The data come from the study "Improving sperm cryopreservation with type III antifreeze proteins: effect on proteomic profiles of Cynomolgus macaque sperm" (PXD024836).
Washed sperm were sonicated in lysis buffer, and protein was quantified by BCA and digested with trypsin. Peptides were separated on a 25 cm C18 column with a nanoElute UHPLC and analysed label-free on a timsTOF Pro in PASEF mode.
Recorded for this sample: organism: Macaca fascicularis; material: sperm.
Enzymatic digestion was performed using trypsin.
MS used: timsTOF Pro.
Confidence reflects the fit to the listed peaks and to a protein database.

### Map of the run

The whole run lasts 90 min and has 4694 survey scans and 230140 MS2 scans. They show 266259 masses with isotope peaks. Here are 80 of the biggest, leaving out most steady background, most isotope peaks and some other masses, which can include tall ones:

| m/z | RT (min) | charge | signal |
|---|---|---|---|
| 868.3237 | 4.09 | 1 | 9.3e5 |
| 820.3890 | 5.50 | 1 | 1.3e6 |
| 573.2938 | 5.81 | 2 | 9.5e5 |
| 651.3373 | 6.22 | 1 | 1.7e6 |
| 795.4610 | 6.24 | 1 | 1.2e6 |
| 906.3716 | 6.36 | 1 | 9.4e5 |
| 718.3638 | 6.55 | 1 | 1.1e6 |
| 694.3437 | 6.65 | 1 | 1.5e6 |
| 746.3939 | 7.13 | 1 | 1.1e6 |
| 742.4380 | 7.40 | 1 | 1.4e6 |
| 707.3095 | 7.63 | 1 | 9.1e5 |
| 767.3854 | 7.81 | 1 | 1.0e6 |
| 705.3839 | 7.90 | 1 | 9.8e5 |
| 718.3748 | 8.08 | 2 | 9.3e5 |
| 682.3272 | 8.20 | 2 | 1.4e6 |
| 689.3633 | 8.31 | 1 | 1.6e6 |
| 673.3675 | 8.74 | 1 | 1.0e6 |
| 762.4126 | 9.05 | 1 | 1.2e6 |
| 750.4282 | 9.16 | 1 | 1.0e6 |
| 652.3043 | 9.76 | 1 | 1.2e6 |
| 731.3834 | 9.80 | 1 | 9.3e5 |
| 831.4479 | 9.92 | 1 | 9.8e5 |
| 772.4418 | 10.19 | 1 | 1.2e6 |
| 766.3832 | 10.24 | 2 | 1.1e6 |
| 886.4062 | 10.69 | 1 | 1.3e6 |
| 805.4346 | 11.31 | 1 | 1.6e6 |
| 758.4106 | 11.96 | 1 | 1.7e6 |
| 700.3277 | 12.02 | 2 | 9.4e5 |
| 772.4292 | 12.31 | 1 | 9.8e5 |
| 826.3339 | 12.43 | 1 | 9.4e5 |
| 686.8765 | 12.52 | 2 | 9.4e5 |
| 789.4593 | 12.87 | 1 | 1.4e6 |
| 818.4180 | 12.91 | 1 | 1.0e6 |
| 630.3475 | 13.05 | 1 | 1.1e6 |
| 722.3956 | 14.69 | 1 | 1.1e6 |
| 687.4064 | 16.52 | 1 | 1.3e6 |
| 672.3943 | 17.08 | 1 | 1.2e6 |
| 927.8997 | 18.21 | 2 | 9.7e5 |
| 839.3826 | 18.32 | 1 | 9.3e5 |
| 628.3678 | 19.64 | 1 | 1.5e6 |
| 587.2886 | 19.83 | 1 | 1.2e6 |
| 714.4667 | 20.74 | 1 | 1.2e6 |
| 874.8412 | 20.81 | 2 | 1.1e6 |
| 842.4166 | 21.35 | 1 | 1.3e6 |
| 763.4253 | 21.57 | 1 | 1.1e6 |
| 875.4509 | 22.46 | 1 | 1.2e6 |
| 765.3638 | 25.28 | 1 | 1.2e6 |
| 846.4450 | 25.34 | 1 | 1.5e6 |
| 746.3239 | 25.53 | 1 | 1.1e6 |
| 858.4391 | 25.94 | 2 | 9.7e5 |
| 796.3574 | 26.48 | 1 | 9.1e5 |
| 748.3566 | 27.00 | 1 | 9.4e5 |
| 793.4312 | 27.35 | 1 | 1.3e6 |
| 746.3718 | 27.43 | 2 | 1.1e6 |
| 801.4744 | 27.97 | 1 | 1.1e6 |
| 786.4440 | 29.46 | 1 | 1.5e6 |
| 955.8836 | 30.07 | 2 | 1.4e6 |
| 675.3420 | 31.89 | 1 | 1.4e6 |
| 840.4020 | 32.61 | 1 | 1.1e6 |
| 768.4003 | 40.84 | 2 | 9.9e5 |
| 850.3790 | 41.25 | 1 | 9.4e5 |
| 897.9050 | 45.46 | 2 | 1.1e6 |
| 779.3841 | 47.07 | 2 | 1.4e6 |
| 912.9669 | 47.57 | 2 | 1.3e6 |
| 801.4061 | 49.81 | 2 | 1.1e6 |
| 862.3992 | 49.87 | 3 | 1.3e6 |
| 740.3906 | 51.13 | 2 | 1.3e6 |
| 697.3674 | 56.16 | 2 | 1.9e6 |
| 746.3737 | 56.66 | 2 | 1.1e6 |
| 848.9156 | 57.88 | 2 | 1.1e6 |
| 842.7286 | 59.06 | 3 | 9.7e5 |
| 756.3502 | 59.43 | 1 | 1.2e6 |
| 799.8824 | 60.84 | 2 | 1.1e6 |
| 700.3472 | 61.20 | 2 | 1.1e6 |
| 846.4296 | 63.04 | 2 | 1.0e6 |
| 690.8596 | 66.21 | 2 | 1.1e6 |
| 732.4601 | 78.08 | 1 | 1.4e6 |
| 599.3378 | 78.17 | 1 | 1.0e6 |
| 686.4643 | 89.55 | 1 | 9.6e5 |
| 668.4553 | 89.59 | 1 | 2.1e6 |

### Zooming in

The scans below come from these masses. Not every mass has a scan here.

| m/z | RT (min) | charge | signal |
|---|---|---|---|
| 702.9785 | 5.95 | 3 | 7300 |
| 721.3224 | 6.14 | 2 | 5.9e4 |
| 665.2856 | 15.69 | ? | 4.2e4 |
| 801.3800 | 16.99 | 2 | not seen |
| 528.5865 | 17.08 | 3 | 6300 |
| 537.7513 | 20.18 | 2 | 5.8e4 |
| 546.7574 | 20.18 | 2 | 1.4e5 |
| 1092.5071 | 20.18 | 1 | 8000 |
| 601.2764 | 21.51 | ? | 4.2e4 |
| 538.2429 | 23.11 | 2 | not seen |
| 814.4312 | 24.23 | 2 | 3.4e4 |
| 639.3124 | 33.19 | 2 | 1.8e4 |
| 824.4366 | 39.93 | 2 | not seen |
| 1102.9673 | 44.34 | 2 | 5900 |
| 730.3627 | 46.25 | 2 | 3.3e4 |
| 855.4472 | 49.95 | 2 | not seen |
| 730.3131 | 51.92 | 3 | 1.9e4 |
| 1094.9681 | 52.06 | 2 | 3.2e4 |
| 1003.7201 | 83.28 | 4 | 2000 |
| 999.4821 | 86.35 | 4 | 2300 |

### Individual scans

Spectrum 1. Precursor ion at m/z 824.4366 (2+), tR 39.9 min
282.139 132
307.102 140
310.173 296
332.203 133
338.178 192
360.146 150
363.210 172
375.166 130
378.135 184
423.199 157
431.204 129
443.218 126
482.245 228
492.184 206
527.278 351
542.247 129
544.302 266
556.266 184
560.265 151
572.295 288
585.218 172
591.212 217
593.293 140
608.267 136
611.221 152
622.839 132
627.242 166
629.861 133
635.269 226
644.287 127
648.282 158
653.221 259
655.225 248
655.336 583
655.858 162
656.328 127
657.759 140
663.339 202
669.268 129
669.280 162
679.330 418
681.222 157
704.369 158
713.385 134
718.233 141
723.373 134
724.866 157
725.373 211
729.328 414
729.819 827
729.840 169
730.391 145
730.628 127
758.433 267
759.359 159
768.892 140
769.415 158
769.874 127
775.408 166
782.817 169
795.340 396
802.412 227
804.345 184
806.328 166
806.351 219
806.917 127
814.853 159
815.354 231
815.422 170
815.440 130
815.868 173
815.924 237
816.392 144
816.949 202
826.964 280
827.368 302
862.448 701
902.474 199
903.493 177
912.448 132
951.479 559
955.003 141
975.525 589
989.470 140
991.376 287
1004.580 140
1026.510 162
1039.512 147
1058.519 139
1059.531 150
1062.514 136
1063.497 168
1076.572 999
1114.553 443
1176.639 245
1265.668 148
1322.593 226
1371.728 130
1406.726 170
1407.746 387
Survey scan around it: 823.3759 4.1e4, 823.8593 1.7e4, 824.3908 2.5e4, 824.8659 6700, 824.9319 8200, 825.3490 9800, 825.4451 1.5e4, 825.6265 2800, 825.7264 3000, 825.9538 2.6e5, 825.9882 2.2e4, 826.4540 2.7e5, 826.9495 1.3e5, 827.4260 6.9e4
Top candidate: LQGSSVTISTEDGLLK
Conf.: 90%
Lower-ranked matches: none found
Peak labels: 775.408 (y_7); 862.448 (y_8); 975.525 (y_9); 1076.572 (y_10); 1406.726 (y_14); 572.295 (b_6); 1059.531 (y_10-NH3); 622.839 (y_12-H2O++); 282.139 (b_3-NH3); 655.336 (b_7-H2O); 656.328 (b_7-NH3); 769.415 (b_8-NH3); 544.302 (a_6); 815.440 (p-H2O++); 815.924 (p-NH3++); 360.146 (internal-QGSS)

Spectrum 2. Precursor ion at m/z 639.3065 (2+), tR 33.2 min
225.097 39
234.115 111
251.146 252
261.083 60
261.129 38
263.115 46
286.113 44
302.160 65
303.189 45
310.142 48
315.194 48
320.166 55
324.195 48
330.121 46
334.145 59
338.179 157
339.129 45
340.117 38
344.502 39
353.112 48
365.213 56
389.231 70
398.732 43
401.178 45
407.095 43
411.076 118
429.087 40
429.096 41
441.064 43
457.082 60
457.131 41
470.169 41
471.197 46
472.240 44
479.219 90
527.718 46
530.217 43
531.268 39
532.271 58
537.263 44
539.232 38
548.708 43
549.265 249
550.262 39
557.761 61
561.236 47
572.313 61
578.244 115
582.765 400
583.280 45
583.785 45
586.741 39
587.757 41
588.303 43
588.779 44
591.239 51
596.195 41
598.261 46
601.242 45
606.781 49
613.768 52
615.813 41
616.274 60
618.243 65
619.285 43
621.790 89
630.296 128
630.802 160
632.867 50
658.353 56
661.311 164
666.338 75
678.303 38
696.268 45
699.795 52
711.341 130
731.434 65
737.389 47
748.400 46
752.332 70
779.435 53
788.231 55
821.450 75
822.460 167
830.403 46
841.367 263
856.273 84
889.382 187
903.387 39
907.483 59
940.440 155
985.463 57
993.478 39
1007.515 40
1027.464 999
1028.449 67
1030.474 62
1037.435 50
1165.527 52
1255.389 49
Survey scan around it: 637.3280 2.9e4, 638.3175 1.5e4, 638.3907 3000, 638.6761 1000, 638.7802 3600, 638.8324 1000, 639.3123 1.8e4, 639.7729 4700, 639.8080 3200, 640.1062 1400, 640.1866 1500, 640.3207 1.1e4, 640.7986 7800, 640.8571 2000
Top candidate: LHSVYEC[Carbamidomethyl]IEK
Conf.: 99%
Lower-ranked matches: none found
Peak labels: 389.231 (y_3); 549.265 (y_4); 678.303 (y_5); 841.367 (y_6); 940.440 (y_7); 1027.464 (y_8); 582.765 (y_9++); 251.146 (b_2); 338.179 (b_3); 889.382 (b_7); 320.166 (b_3-H2O); 711.341 (b_6-H2O); 630.296 (p-H2O++); 225.097 (internal-HS); 630.802 (p-H2O++ 13C)

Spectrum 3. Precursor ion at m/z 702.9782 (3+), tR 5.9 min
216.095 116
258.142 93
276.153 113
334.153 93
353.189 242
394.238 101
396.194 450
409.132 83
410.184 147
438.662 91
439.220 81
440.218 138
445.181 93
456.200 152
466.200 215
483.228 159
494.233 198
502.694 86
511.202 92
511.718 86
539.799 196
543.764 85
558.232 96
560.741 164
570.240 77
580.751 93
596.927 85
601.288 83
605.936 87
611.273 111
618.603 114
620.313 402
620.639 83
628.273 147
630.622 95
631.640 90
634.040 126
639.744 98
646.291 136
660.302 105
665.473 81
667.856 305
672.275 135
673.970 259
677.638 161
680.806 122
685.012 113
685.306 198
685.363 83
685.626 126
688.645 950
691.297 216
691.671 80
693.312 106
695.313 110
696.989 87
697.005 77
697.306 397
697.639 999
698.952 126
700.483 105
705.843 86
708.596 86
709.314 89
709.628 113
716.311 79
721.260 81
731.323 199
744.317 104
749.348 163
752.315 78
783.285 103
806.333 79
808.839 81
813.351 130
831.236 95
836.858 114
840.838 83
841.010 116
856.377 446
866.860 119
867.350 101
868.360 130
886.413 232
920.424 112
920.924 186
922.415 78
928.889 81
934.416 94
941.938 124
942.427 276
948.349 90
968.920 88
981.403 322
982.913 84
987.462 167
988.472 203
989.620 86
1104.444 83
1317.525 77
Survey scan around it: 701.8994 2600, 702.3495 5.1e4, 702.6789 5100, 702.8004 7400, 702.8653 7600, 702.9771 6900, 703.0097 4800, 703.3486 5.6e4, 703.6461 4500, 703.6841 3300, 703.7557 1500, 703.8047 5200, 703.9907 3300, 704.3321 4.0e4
Top candidate: SHK[Carbamyl]SYSC[Carbamidomethyl]QVTHEGSTVEK
Conf.: 45%
Lower-ranked matches: [Carbamyl]-SHKSYSC[Carbamidomethyl]QVTHEGSTVEK [40%]; another sequence or form [15%]
Too few site-determining ions to place the modification firmly.
Peak labels under the best match: 276.153 (y_2); 620.313 (y_6); 749.348 (y_7); 886.413 (y_8); 987.462 (y_9); 494.233 (y_9++); 543.764 (y_10++); 731.323 (y_13++); 856.377 (y_15++); 941.938 (y_16++); 673.970 (y_17+++); 396.194 (b_3); 483.228 (b_4); 646.291 (b_5); 511.202 (b_8++); 560.741 (b_9++); 611.273 (b_10++); 744.317 (b_12++); 866.860 (b_15++); 258.142 (y_2-H2O); 466.200 (b_4-NH3); 628.273 (b_5-H2O); 716.311 (b_6-NH3); 438.662 (b_7-NH3++); 502.694 (b_8-NH3++); 696.989 (p-H2O+++); 697.306 (p-NH3+++); 988.472 (y_9 13C)

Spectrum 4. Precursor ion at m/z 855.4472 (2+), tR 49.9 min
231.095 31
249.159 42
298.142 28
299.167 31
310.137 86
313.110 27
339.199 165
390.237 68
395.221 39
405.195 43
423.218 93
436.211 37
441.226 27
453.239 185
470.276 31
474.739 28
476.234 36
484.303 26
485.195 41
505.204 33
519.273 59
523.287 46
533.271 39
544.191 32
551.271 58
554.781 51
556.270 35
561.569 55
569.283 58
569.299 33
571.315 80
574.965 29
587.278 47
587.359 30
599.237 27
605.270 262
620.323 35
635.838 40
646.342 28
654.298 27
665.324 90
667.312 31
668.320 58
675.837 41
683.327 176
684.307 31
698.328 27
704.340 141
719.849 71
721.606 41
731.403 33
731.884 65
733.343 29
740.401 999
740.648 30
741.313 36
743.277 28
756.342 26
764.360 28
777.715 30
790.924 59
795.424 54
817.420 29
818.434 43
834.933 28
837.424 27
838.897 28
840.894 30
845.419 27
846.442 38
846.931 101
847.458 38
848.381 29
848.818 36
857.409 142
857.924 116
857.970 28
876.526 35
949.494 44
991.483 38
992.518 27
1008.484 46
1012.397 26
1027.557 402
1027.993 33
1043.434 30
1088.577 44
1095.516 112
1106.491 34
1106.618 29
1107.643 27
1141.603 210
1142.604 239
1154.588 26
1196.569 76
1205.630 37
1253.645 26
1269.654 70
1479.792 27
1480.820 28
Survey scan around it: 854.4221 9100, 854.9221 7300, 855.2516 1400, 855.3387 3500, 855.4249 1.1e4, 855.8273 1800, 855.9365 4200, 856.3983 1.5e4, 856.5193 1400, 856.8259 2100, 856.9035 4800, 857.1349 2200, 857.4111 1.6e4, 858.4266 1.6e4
Top candidate: ETPLQNPLLVEAEEK
Conf.: 99%
Lower-ranked matches: none found
Peak labels: 405.195 (y_3); 476.234 (y_4); 605.270 (y_5); 704.340 (y_6); 817.420 (y_7); 1027.557 (y_9); 1141.603 (y_10); 571.315 (y_10++); 1269.654 (y_11); 1479.792 (y_13); 740.401 (y_13++); 790.924 (y_14++); 231.095 (b_2); 441.226 (b_4); 569.299 (b_5); 683.327 (b_6); 731.403 (y_13-H2O++); 731.884 (y_13-NH3++); 310.137 (b_3-H2O); 423.218 (b_4-H2O); 551.271 (b_5-H2O); 665.324 (b_6-H2O); 1088.577 (b_10-NH3); 846.442 (p-H2O++); 846.931 (p-NH3++); 339.199 (internal-PLQ); 453.239 (internal-PLQN); 1142.604 (y_10 13C)

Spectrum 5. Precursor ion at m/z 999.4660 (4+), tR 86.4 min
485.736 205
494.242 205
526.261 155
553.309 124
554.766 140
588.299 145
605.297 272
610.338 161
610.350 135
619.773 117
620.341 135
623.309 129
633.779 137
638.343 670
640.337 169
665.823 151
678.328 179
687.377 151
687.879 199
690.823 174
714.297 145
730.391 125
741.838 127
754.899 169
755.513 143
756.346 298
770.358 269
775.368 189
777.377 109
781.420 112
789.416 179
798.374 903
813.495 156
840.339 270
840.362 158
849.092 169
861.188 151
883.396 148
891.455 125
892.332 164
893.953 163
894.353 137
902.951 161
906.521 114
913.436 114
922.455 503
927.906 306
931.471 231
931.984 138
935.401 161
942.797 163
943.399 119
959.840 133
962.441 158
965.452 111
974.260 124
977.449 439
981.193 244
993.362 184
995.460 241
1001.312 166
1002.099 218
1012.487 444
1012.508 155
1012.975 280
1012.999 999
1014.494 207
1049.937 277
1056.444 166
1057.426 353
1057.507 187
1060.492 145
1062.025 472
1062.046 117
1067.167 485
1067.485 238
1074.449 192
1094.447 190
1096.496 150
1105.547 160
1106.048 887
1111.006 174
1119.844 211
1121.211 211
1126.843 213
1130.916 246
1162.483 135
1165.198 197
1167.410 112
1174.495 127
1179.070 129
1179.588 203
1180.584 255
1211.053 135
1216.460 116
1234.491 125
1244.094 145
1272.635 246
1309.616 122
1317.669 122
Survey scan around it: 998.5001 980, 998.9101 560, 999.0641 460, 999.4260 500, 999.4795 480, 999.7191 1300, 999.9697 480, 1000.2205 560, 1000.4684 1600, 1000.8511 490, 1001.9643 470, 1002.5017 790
Top candidate: unidentified

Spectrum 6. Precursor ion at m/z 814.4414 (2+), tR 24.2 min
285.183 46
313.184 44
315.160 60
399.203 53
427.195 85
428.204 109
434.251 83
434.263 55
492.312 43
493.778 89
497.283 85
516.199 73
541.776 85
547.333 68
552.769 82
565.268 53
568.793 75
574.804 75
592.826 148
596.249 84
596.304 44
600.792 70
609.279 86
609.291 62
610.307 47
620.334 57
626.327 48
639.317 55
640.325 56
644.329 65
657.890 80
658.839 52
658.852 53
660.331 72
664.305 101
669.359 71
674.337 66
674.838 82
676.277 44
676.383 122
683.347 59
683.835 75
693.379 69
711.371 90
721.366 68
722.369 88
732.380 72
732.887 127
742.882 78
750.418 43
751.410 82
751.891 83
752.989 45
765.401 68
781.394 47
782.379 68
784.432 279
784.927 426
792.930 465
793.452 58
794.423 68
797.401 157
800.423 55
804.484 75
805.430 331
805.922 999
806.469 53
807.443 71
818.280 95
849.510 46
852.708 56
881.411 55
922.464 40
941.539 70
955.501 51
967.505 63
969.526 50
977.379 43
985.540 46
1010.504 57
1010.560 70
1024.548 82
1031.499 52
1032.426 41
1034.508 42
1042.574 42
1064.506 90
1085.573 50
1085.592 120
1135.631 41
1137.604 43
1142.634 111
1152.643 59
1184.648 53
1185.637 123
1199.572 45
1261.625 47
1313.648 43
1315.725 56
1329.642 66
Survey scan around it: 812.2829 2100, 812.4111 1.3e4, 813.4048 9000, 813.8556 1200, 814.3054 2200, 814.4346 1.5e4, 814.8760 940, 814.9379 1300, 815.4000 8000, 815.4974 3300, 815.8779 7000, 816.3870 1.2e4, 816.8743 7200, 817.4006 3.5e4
Top candidate: QALMVTHK[Carbamyl]ELTSVK
Conf.: 80%
Lower-ranked matches: another sequence or form [20%]
Peak labels: 434.263 (y_4); 547.333 (y_5); 676.383 (y_6); 1085.592 (y_9); 1184.648 (y_10); 592.826 (y_10++); 1315.725 (y_11); 750.418 (y_13++); 313.184 (b_3); 644.329 (b_6); 781.394 (b_7); 967.505 (y_8-NH3); 427.195 (b_4-NH3); 626.327 (b_6-H2O); 1064.506 (b_9-NH3); 683.347 (b_12-NH3++); 732.380 (b_13-H2O++); 732.887 (b_13-NH3++); 805.430 (p-H2O++); 805.922 (p-NH3++)

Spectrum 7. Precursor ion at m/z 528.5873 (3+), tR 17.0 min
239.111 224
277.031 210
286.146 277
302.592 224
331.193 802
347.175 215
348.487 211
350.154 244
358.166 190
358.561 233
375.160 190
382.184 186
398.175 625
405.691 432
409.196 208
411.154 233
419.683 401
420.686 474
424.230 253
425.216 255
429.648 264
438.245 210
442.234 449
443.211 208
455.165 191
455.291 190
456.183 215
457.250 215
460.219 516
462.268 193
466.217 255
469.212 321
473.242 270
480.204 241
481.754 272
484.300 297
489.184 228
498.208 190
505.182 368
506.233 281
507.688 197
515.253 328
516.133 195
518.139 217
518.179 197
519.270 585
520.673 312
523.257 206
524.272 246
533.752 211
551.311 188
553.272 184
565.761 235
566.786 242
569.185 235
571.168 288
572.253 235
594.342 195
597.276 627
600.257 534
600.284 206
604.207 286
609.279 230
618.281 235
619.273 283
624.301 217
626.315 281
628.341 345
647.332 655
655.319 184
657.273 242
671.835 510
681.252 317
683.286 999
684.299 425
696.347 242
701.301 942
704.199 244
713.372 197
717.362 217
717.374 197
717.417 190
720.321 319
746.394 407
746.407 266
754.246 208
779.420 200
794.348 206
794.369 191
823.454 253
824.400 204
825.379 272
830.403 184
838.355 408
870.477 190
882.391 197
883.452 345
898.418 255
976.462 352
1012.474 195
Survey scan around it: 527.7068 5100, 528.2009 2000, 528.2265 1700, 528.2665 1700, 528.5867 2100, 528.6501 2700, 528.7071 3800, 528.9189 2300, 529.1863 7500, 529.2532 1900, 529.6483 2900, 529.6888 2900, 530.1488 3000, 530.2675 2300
Top candidate: none found

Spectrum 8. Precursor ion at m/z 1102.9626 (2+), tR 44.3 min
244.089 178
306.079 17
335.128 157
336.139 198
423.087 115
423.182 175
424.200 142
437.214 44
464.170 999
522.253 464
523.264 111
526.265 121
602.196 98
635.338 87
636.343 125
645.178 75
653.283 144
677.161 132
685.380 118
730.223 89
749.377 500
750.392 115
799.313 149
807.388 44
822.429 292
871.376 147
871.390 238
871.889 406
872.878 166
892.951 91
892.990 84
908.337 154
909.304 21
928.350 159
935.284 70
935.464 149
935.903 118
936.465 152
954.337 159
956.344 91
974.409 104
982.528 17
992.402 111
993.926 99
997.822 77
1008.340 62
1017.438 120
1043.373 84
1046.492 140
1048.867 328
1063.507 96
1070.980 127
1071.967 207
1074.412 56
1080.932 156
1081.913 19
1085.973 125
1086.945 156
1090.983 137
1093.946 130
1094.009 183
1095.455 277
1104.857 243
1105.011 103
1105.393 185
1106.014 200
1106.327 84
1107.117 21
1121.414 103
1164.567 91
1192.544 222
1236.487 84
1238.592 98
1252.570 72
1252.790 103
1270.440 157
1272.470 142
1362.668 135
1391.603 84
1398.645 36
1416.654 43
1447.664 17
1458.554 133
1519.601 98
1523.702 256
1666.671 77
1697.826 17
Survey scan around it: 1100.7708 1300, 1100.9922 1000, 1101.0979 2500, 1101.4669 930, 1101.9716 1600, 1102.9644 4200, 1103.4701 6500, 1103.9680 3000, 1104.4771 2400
Top candidate: GYNEPDDYSTQWNLVM[Oxidation]EK
Conf.: 99%
Lower-ranked matches: none found
Peak labels: 423.182 (y_3); 522.253 (y_4); 635.338 (y_5); 749.377 (y_6); 935.464 (y_7); 1063.507 (y_8); 1164.567 (y_9); 871.390 (y_14++); 935.903 (y_15++); 335.128 (b_3); 464.170 (b_4); 954.337 (b_8); 685.380 (y_6-CH4SO); 1046.492 (y_8-NH3); 1666.671 (b_14-NH3); 1093.946 (p-H2O++); 871.889 (y_14++ 13C); 936.465 (y_7 13C)

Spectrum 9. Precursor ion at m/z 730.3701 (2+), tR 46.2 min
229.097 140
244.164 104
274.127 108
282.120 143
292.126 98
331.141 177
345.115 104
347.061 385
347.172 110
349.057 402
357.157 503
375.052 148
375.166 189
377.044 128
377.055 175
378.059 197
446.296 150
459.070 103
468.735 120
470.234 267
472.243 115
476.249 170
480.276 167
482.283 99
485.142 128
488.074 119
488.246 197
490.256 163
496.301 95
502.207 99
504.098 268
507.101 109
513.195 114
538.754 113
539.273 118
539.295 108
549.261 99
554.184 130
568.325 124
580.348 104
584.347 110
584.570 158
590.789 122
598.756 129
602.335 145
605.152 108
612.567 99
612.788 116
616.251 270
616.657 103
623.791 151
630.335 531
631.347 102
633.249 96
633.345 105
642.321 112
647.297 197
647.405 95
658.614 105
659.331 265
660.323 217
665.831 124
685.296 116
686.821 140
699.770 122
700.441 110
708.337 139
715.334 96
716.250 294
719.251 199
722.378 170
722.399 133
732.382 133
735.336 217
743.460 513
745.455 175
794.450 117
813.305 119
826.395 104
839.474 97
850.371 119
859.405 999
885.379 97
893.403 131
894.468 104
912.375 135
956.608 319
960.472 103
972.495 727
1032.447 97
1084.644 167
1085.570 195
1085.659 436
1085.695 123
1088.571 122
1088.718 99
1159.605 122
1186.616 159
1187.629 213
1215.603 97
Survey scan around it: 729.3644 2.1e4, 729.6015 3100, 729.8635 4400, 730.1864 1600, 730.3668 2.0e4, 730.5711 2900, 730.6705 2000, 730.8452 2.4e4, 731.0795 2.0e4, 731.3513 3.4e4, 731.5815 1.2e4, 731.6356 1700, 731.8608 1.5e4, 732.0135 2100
Top candidate: AAMTLLNDASDLPK
Conf.: 99%
Lower-ranked matches: none found
Peak labels: 244.164 (y_2); 630.335 (y_6); 859.405 (y_8); 972.495 (y_9); 1085.570 (y_10); 1186.616 (y_11); 659.331 (y_12++); 375.166 (b_4); 488.246 (b_5); 357.157 (b_4-H2O); 470.234 (b_5-H2O); 347.172 (a_4); 1187.629 (y_11 13C)

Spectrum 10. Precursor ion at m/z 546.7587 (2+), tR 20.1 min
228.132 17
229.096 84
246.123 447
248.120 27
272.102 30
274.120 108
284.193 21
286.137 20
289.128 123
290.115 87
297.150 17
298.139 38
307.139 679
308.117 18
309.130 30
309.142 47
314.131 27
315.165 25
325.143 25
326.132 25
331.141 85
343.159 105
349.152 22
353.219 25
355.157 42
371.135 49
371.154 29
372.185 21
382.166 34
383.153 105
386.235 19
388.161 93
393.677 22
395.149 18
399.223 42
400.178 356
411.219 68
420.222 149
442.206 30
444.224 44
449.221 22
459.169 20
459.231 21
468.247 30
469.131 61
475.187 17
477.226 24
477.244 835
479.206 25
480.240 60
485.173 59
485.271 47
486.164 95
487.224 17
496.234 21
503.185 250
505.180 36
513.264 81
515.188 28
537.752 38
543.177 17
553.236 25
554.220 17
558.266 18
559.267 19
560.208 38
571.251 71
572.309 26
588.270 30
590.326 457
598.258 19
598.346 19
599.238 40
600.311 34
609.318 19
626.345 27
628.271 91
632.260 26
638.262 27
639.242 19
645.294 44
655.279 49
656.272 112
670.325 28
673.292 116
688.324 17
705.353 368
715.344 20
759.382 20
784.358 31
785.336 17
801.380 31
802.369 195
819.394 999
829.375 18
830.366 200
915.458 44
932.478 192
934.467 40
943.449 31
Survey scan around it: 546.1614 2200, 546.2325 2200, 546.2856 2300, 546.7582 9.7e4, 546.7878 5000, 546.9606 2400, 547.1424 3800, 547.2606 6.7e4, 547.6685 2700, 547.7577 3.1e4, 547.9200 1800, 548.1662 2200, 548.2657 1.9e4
Top candidate: C[Carbamidomethyl]LNDIGIC[Carbamidomethyl]K
Conf.: 99%
Lower-ranked matches: none found
Peak labels: 307.139 (y_2); 420.222 (y_3); 477.244 (y_4); 590.326 (y_5); 705.353 (y_6); 819.394 (y_7); 932.478 (y_8); 274.120 (b_2); 388.161 (b_3); 503.185 (b_4); 673.292 (b_6); 289.128 (y_2-H2O); 290.115 (y_2-NH3); 459.231 (y_4-H2O); 688.324 (y_6-NH3); 801.380 (y_7-H2O); 802.369 (y_7-NH3); 915.458 (y_8-NH3); 371.135 (b_3-NH3); 485.173 (b_4-H2O); 486.164 (b_4-NH3); 598.258 (b_5-H2O); 599.238 (b_5-NH3); 655.279 (b_6-H2O); 246.123 (a_2); 645.294 (a_6); 537.752 (p-H2O++); 228.132 (internal-LN); 284.193 (internal-IGI); 286.137 (internal-DIG); 331.141 (internal-GIC[Carbamidomethyl]); 343.159 (internal-LND); 399.223 (internal-DIGI); 400.178 (internal-NDIG); 444.224 (internal-IGIC[Carbamidomethyl])

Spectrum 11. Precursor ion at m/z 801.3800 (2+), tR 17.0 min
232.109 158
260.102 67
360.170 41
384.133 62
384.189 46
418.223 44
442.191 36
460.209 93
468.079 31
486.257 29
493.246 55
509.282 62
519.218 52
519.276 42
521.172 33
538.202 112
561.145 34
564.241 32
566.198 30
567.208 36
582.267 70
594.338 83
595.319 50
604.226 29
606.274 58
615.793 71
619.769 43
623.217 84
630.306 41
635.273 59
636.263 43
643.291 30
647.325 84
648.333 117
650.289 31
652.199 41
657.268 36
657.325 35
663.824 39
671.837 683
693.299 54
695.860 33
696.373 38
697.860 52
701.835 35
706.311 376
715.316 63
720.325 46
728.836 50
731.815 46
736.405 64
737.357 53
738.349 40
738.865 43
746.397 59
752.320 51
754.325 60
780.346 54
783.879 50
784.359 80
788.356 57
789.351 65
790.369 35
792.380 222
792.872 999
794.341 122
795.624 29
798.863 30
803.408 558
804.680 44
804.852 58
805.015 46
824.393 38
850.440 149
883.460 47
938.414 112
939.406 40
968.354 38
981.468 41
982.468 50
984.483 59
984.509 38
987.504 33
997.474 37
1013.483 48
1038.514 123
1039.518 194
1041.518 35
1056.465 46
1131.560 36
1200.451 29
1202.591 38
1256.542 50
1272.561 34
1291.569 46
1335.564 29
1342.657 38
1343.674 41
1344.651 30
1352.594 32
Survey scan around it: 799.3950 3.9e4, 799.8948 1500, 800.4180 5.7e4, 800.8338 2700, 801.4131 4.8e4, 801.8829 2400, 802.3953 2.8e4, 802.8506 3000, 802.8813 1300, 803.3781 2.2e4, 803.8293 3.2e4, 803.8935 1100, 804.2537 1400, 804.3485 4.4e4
Top candidate: QMPNFTHVQTSPSK
Conf.: 99%
Lower-ranked matches: none found
Peak labels: 418.223 (y_4); 519.276 (y_5); 647.325 (y_6); 746.397 (y_7); 883.460 (y_8); 984.509 (y_9); 1131.560 (y_10); 1342.657 (y_12); 671.837 (y_12++); 737.357 (y_13++); 260.102 (b_2); 630.306 (y_6-NH3); 728.836 (y_13-NH3++); 938.414 (b_8-NH3); 232.109 (a_2); 792.380 (p-H2O++); 792.872 (p-NH3++)

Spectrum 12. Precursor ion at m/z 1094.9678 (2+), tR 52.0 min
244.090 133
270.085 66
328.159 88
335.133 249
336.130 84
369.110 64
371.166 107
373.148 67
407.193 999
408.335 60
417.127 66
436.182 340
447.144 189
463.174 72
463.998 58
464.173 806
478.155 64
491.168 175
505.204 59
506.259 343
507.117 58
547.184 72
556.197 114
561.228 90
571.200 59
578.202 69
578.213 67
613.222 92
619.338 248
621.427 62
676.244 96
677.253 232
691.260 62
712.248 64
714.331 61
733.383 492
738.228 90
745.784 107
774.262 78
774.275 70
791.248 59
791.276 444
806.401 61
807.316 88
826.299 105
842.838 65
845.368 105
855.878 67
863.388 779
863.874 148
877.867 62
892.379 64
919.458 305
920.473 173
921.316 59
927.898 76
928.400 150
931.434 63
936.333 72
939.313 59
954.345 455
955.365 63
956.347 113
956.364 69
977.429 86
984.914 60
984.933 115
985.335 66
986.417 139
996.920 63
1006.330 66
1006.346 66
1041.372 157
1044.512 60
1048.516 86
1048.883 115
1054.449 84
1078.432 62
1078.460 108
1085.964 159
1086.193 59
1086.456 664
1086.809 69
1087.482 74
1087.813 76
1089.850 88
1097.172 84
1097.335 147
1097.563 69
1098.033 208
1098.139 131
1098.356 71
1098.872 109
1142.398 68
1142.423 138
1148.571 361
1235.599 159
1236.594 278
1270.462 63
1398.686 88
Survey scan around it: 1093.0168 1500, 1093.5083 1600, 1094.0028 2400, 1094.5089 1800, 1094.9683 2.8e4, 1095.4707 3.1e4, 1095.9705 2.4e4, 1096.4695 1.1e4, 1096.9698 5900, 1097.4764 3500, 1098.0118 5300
Against scan 8, the neutral mass is about 15.99 Da lighter. The peaks in common include scan 8's b_3, b_4 and b_8. Shifted by that mass: that scan's y_3 to 407.193, y_4 to 506.259, y_5 to 619.338, y_6 to 733.383, y_7 to 919.458.
Top candidate: GYNEPDDYSTQWNLVMEK
Conf.: 99%
Lower-ranked matches: none found
Peak labels: 407.193 (y_3); 506.259 (y_4); 619.338 (y_5); 733.383 (y_6); 919.458 (y_7); 1148.571 (y_9); 1235.599 (y_10); 1398.686 (y_11); 863.388 (y_14++); 927.898 (y_15++); 984.933 (y_16++); 335.133 (b_3); 464.173 (b_4); 561.228 (b_5); 676.244 (b_6); 791.276 (b_7); 954.345 (b_8); 1041.372 (b_9); 1142.423 (b_10); 1270.462 (b_11); 447.144 (b_4-NH3); 774.262 (b_7-NH3); 936.333 (b_8-H2O); 436.182 (a_4); 1085.964 (p-H2O++); 1086.456 (p-NH3++); 244.090 (internal-NE); 578.202 (internal-PDDYS); 928.400 (y_15++ 13C)

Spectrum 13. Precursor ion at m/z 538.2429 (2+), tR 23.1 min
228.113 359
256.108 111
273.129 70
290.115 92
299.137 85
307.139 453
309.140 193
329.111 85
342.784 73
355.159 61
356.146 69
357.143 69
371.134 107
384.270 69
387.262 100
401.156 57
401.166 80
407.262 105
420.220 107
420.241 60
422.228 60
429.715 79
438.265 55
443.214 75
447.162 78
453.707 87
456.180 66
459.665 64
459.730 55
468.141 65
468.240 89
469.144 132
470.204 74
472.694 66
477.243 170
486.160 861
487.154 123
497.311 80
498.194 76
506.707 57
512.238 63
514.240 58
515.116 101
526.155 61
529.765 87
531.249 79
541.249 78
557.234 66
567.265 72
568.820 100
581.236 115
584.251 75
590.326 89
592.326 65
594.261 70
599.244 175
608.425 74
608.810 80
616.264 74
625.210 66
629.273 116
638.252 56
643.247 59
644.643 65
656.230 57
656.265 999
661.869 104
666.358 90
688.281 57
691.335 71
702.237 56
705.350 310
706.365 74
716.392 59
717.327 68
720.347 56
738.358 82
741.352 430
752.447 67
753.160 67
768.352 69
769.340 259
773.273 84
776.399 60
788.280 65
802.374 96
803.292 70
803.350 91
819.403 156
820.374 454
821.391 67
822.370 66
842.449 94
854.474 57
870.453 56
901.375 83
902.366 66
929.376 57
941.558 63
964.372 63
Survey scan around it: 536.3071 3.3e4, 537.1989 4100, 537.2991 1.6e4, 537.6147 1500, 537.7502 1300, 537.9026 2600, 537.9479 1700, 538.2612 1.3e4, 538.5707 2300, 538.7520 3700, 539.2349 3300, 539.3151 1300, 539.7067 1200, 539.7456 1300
Relative to scan 10, the neutral mass is about 17.03 Da lighter. The peaks in common include scan 10's y_2, y_3, y_4, y_5, y_6 and y_7. Moved by the same mass: scan 10's b_3 to 371.134, b_4 to 486.160, b_6 to 656.265.
Top candidate: C[Pyro-carbamidomethyl]LNDIGIC[Carbamidomethyl]K
Conf.: 75%
Lower-ranked matches: another sequence or form [25%]
Peak labels: 307.139 (y_2); 420.220 (y_3); 477.243 (y_4); 590.326 (y_5); 705.350 (y_6); 819.403 (y_7); 371.134 (b_3); 486.160 (b_4); 599.244 (b_5); 656.265 (b_6); 769.340 (b_7); 929.376 (b_8); 290.115 (y_2-NH3); 802.374 (y_7-NH3); 468.141 (b_4-H2O); 581.236 (b_5-H2O); 638.252 (b_6-H2O); 741.352 (a_7); 901.375 (a_8)

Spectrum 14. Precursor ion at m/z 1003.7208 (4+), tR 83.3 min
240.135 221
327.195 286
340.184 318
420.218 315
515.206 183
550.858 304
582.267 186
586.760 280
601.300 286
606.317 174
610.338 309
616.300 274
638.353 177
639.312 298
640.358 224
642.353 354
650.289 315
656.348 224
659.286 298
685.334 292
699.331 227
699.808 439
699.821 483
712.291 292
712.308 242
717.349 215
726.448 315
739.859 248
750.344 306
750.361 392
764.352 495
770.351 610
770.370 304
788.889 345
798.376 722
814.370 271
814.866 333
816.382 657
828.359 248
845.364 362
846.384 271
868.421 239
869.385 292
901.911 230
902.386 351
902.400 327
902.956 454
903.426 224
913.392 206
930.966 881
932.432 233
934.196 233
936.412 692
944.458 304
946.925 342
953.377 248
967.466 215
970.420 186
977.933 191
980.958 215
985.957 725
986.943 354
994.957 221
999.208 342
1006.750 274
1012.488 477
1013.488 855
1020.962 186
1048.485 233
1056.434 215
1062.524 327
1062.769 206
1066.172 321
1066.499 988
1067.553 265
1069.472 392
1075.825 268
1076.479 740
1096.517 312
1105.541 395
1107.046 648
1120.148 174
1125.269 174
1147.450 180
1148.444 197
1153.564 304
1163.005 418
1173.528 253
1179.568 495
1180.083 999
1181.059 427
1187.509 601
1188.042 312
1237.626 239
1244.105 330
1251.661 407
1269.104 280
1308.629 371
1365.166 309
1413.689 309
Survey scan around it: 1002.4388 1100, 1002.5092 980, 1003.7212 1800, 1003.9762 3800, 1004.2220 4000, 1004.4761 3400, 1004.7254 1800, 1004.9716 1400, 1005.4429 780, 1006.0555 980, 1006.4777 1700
Top candidate: EKADVLC[Carbamidomethyl]PGGC[Carbamidomethyl]PLEEFSVYGNIVYASVSSIC[Carbamidomethyl]GAAVHR
Conf.: 90%
Lower-ranked matches: none found
Peak labels: 610.338 (y_6); 770.370 (y_7); 788.889 (y_15++); 930.966 (y_18++); 1012.488 (y_19++); 1105.541 (y_21++); 1066.172 (y_30+++); 656.348 (b_6); 816.382 (b_7); 1187.509 (b_11); 699.331 (b_13++); 828.359 (b_15++); 901.911 (b_16++); 994.957 (b_18++); 1076.479 (b_19++); 240.135 (b_2-H2O); 638.353 (b_6-H2O); 798.376 (b_7-H2O); 936.412 (b_17-H2O++); 985.957 (b_18-H2O++); 999.208 (p-H2O++++); 340.184 (internal-PLE); 582.267 (internal-PGGC[Carbamidomethyl]PL); 1066.499 (y_30+++ 13C)

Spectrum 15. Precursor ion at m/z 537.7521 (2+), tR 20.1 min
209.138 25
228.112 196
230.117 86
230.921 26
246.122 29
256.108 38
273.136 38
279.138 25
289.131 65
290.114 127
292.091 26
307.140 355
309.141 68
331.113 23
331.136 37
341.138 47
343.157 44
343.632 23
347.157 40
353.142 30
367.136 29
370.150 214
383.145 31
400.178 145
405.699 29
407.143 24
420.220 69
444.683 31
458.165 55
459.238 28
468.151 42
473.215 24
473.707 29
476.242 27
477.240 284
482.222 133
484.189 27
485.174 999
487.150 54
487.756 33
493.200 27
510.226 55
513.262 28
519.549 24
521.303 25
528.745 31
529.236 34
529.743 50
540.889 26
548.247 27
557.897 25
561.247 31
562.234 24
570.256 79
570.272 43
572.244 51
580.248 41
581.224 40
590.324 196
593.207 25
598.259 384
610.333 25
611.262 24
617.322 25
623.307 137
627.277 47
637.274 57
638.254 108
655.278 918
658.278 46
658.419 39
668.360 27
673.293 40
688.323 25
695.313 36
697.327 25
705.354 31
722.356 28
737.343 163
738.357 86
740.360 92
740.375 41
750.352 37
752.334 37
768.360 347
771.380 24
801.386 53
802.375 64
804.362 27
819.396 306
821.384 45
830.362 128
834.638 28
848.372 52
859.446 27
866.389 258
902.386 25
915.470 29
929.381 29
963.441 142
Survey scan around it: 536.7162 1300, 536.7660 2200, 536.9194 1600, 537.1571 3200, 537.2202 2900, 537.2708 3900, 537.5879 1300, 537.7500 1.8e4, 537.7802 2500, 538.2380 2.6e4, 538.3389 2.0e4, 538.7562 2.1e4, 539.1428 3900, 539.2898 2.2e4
Top candidate: unknown

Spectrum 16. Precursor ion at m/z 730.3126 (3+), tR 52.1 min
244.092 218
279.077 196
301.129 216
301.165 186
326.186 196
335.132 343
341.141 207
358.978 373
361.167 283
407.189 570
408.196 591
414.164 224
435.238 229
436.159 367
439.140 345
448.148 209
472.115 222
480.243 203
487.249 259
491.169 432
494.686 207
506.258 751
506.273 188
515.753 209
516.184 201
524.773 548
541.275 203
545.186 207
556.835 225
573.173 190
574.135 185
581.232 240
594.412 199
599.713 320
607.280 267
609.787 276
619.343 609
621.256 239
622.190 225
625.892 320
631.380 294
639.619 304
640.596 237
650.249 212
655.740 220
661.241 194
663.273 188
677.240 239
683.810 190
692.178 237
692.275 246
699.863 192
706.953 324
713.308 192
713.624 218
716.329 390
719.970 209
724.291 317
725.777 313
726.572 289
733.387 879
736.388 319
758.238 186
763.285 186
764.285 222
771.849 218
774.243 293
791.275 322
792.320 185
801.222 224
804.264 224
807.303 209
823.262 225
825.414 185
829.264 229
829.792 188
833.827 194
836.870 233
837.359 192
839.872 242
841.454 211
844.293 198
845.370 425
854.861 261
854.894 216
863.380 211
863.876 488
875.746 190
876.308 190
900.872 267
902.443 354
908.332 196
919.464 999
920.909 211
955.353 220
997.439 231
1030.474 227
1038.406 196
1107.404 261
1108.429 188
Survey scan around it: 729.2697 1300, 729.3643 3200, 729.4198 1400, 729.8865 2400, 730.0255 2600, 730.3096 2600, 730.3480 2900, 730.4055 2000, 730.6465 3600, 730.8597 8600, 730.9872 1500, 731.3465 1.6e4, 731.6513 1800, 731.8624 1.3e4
The same neutral mass as scan 12, at another charge and at about the same time. Shared peaks include scan 12's b_3, b_7, y_3, y_4, y_5, y_6, y_7 and y_14++.
Top candidate: GYNEPDDYSTQWNLVMEK
Conf.: 90%
Lower-ranked matches: none found
Peak labels: 407.189 (y_3); 506.258 (y_4); 619.343 (y_5); 733.387 (y_6); 919.464 (y_7); 863.380 (y_14++); 335.132 (b_3); 791.275 (b_7); 301.165 (y_5-H2O++); 902.443 (y_7-NH3); 1030.474 (y_8-NH3); 515.753 (y_8-NH3++); 609.787 (y_10-NH3++); 854.861 (y_14-NH3++); 774.243 (b_7-NH3); 763.285 (a_7); 341.141 (internal-NEP); 491.169 (internal-PDDY)

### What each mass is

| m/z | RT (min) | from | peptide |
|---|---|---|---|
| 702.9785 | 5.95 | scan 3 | SHK[Carbamyl]SYSC[Carbamidomethyl]QVTHEGSTVEK (site uncertain) |
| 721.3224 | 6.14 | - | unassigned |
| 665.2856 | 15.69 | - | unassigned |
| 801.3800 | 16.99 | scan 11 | QMPNFTHVQTSPSK |
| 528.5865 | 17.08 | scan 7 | unassigned |
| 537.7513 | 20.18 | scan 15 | unassigned |
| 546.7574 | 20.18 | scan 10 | C[Carbamidomethyl]LNDIGIC[Carbamidomethyl]K |
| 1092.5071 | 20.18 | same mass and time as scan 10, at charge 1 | C[Carbamidomethyl]LNDIGIC[Carbamidomethyl]K |
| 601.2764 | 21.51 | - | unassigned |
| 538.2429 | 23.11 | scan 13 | C[Pyro-carbamidomethyl]LNDIGIC[Carbamidomethyl]K (uncertain) |
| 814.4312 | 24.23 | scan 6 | QALMVTHK[Carbamyl]ELTSVK (uncertain) |
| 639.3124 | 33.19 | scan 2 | LHSVYEC[Carbamidomethyl]IEK |
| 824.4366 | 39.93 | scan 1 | LQGSSVTISTEDGLLK |
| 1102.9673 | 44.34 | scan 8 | GYNEPDDYSTQWNLVM[Oxidation]EK |
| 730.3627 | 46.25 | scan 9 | AAMTLLNDASDLPK |
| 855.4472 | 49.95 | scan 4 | ETPLQNPLLVEAEEK |
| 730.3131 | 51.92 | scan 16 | GYNEPDDYSTQWNLVMEK |
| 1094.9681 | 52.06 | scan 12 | GYNEPDDYSTQWNLVMEK |
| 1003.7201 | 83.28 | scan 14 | EKADVLC[Carbamidomethyl]PGGC[Carbamidomethyl]PLEEFSVYGNIVYASVSSIC[Carbamidomethyl]GAAVHR |
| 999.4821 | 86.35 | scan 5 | unassigned |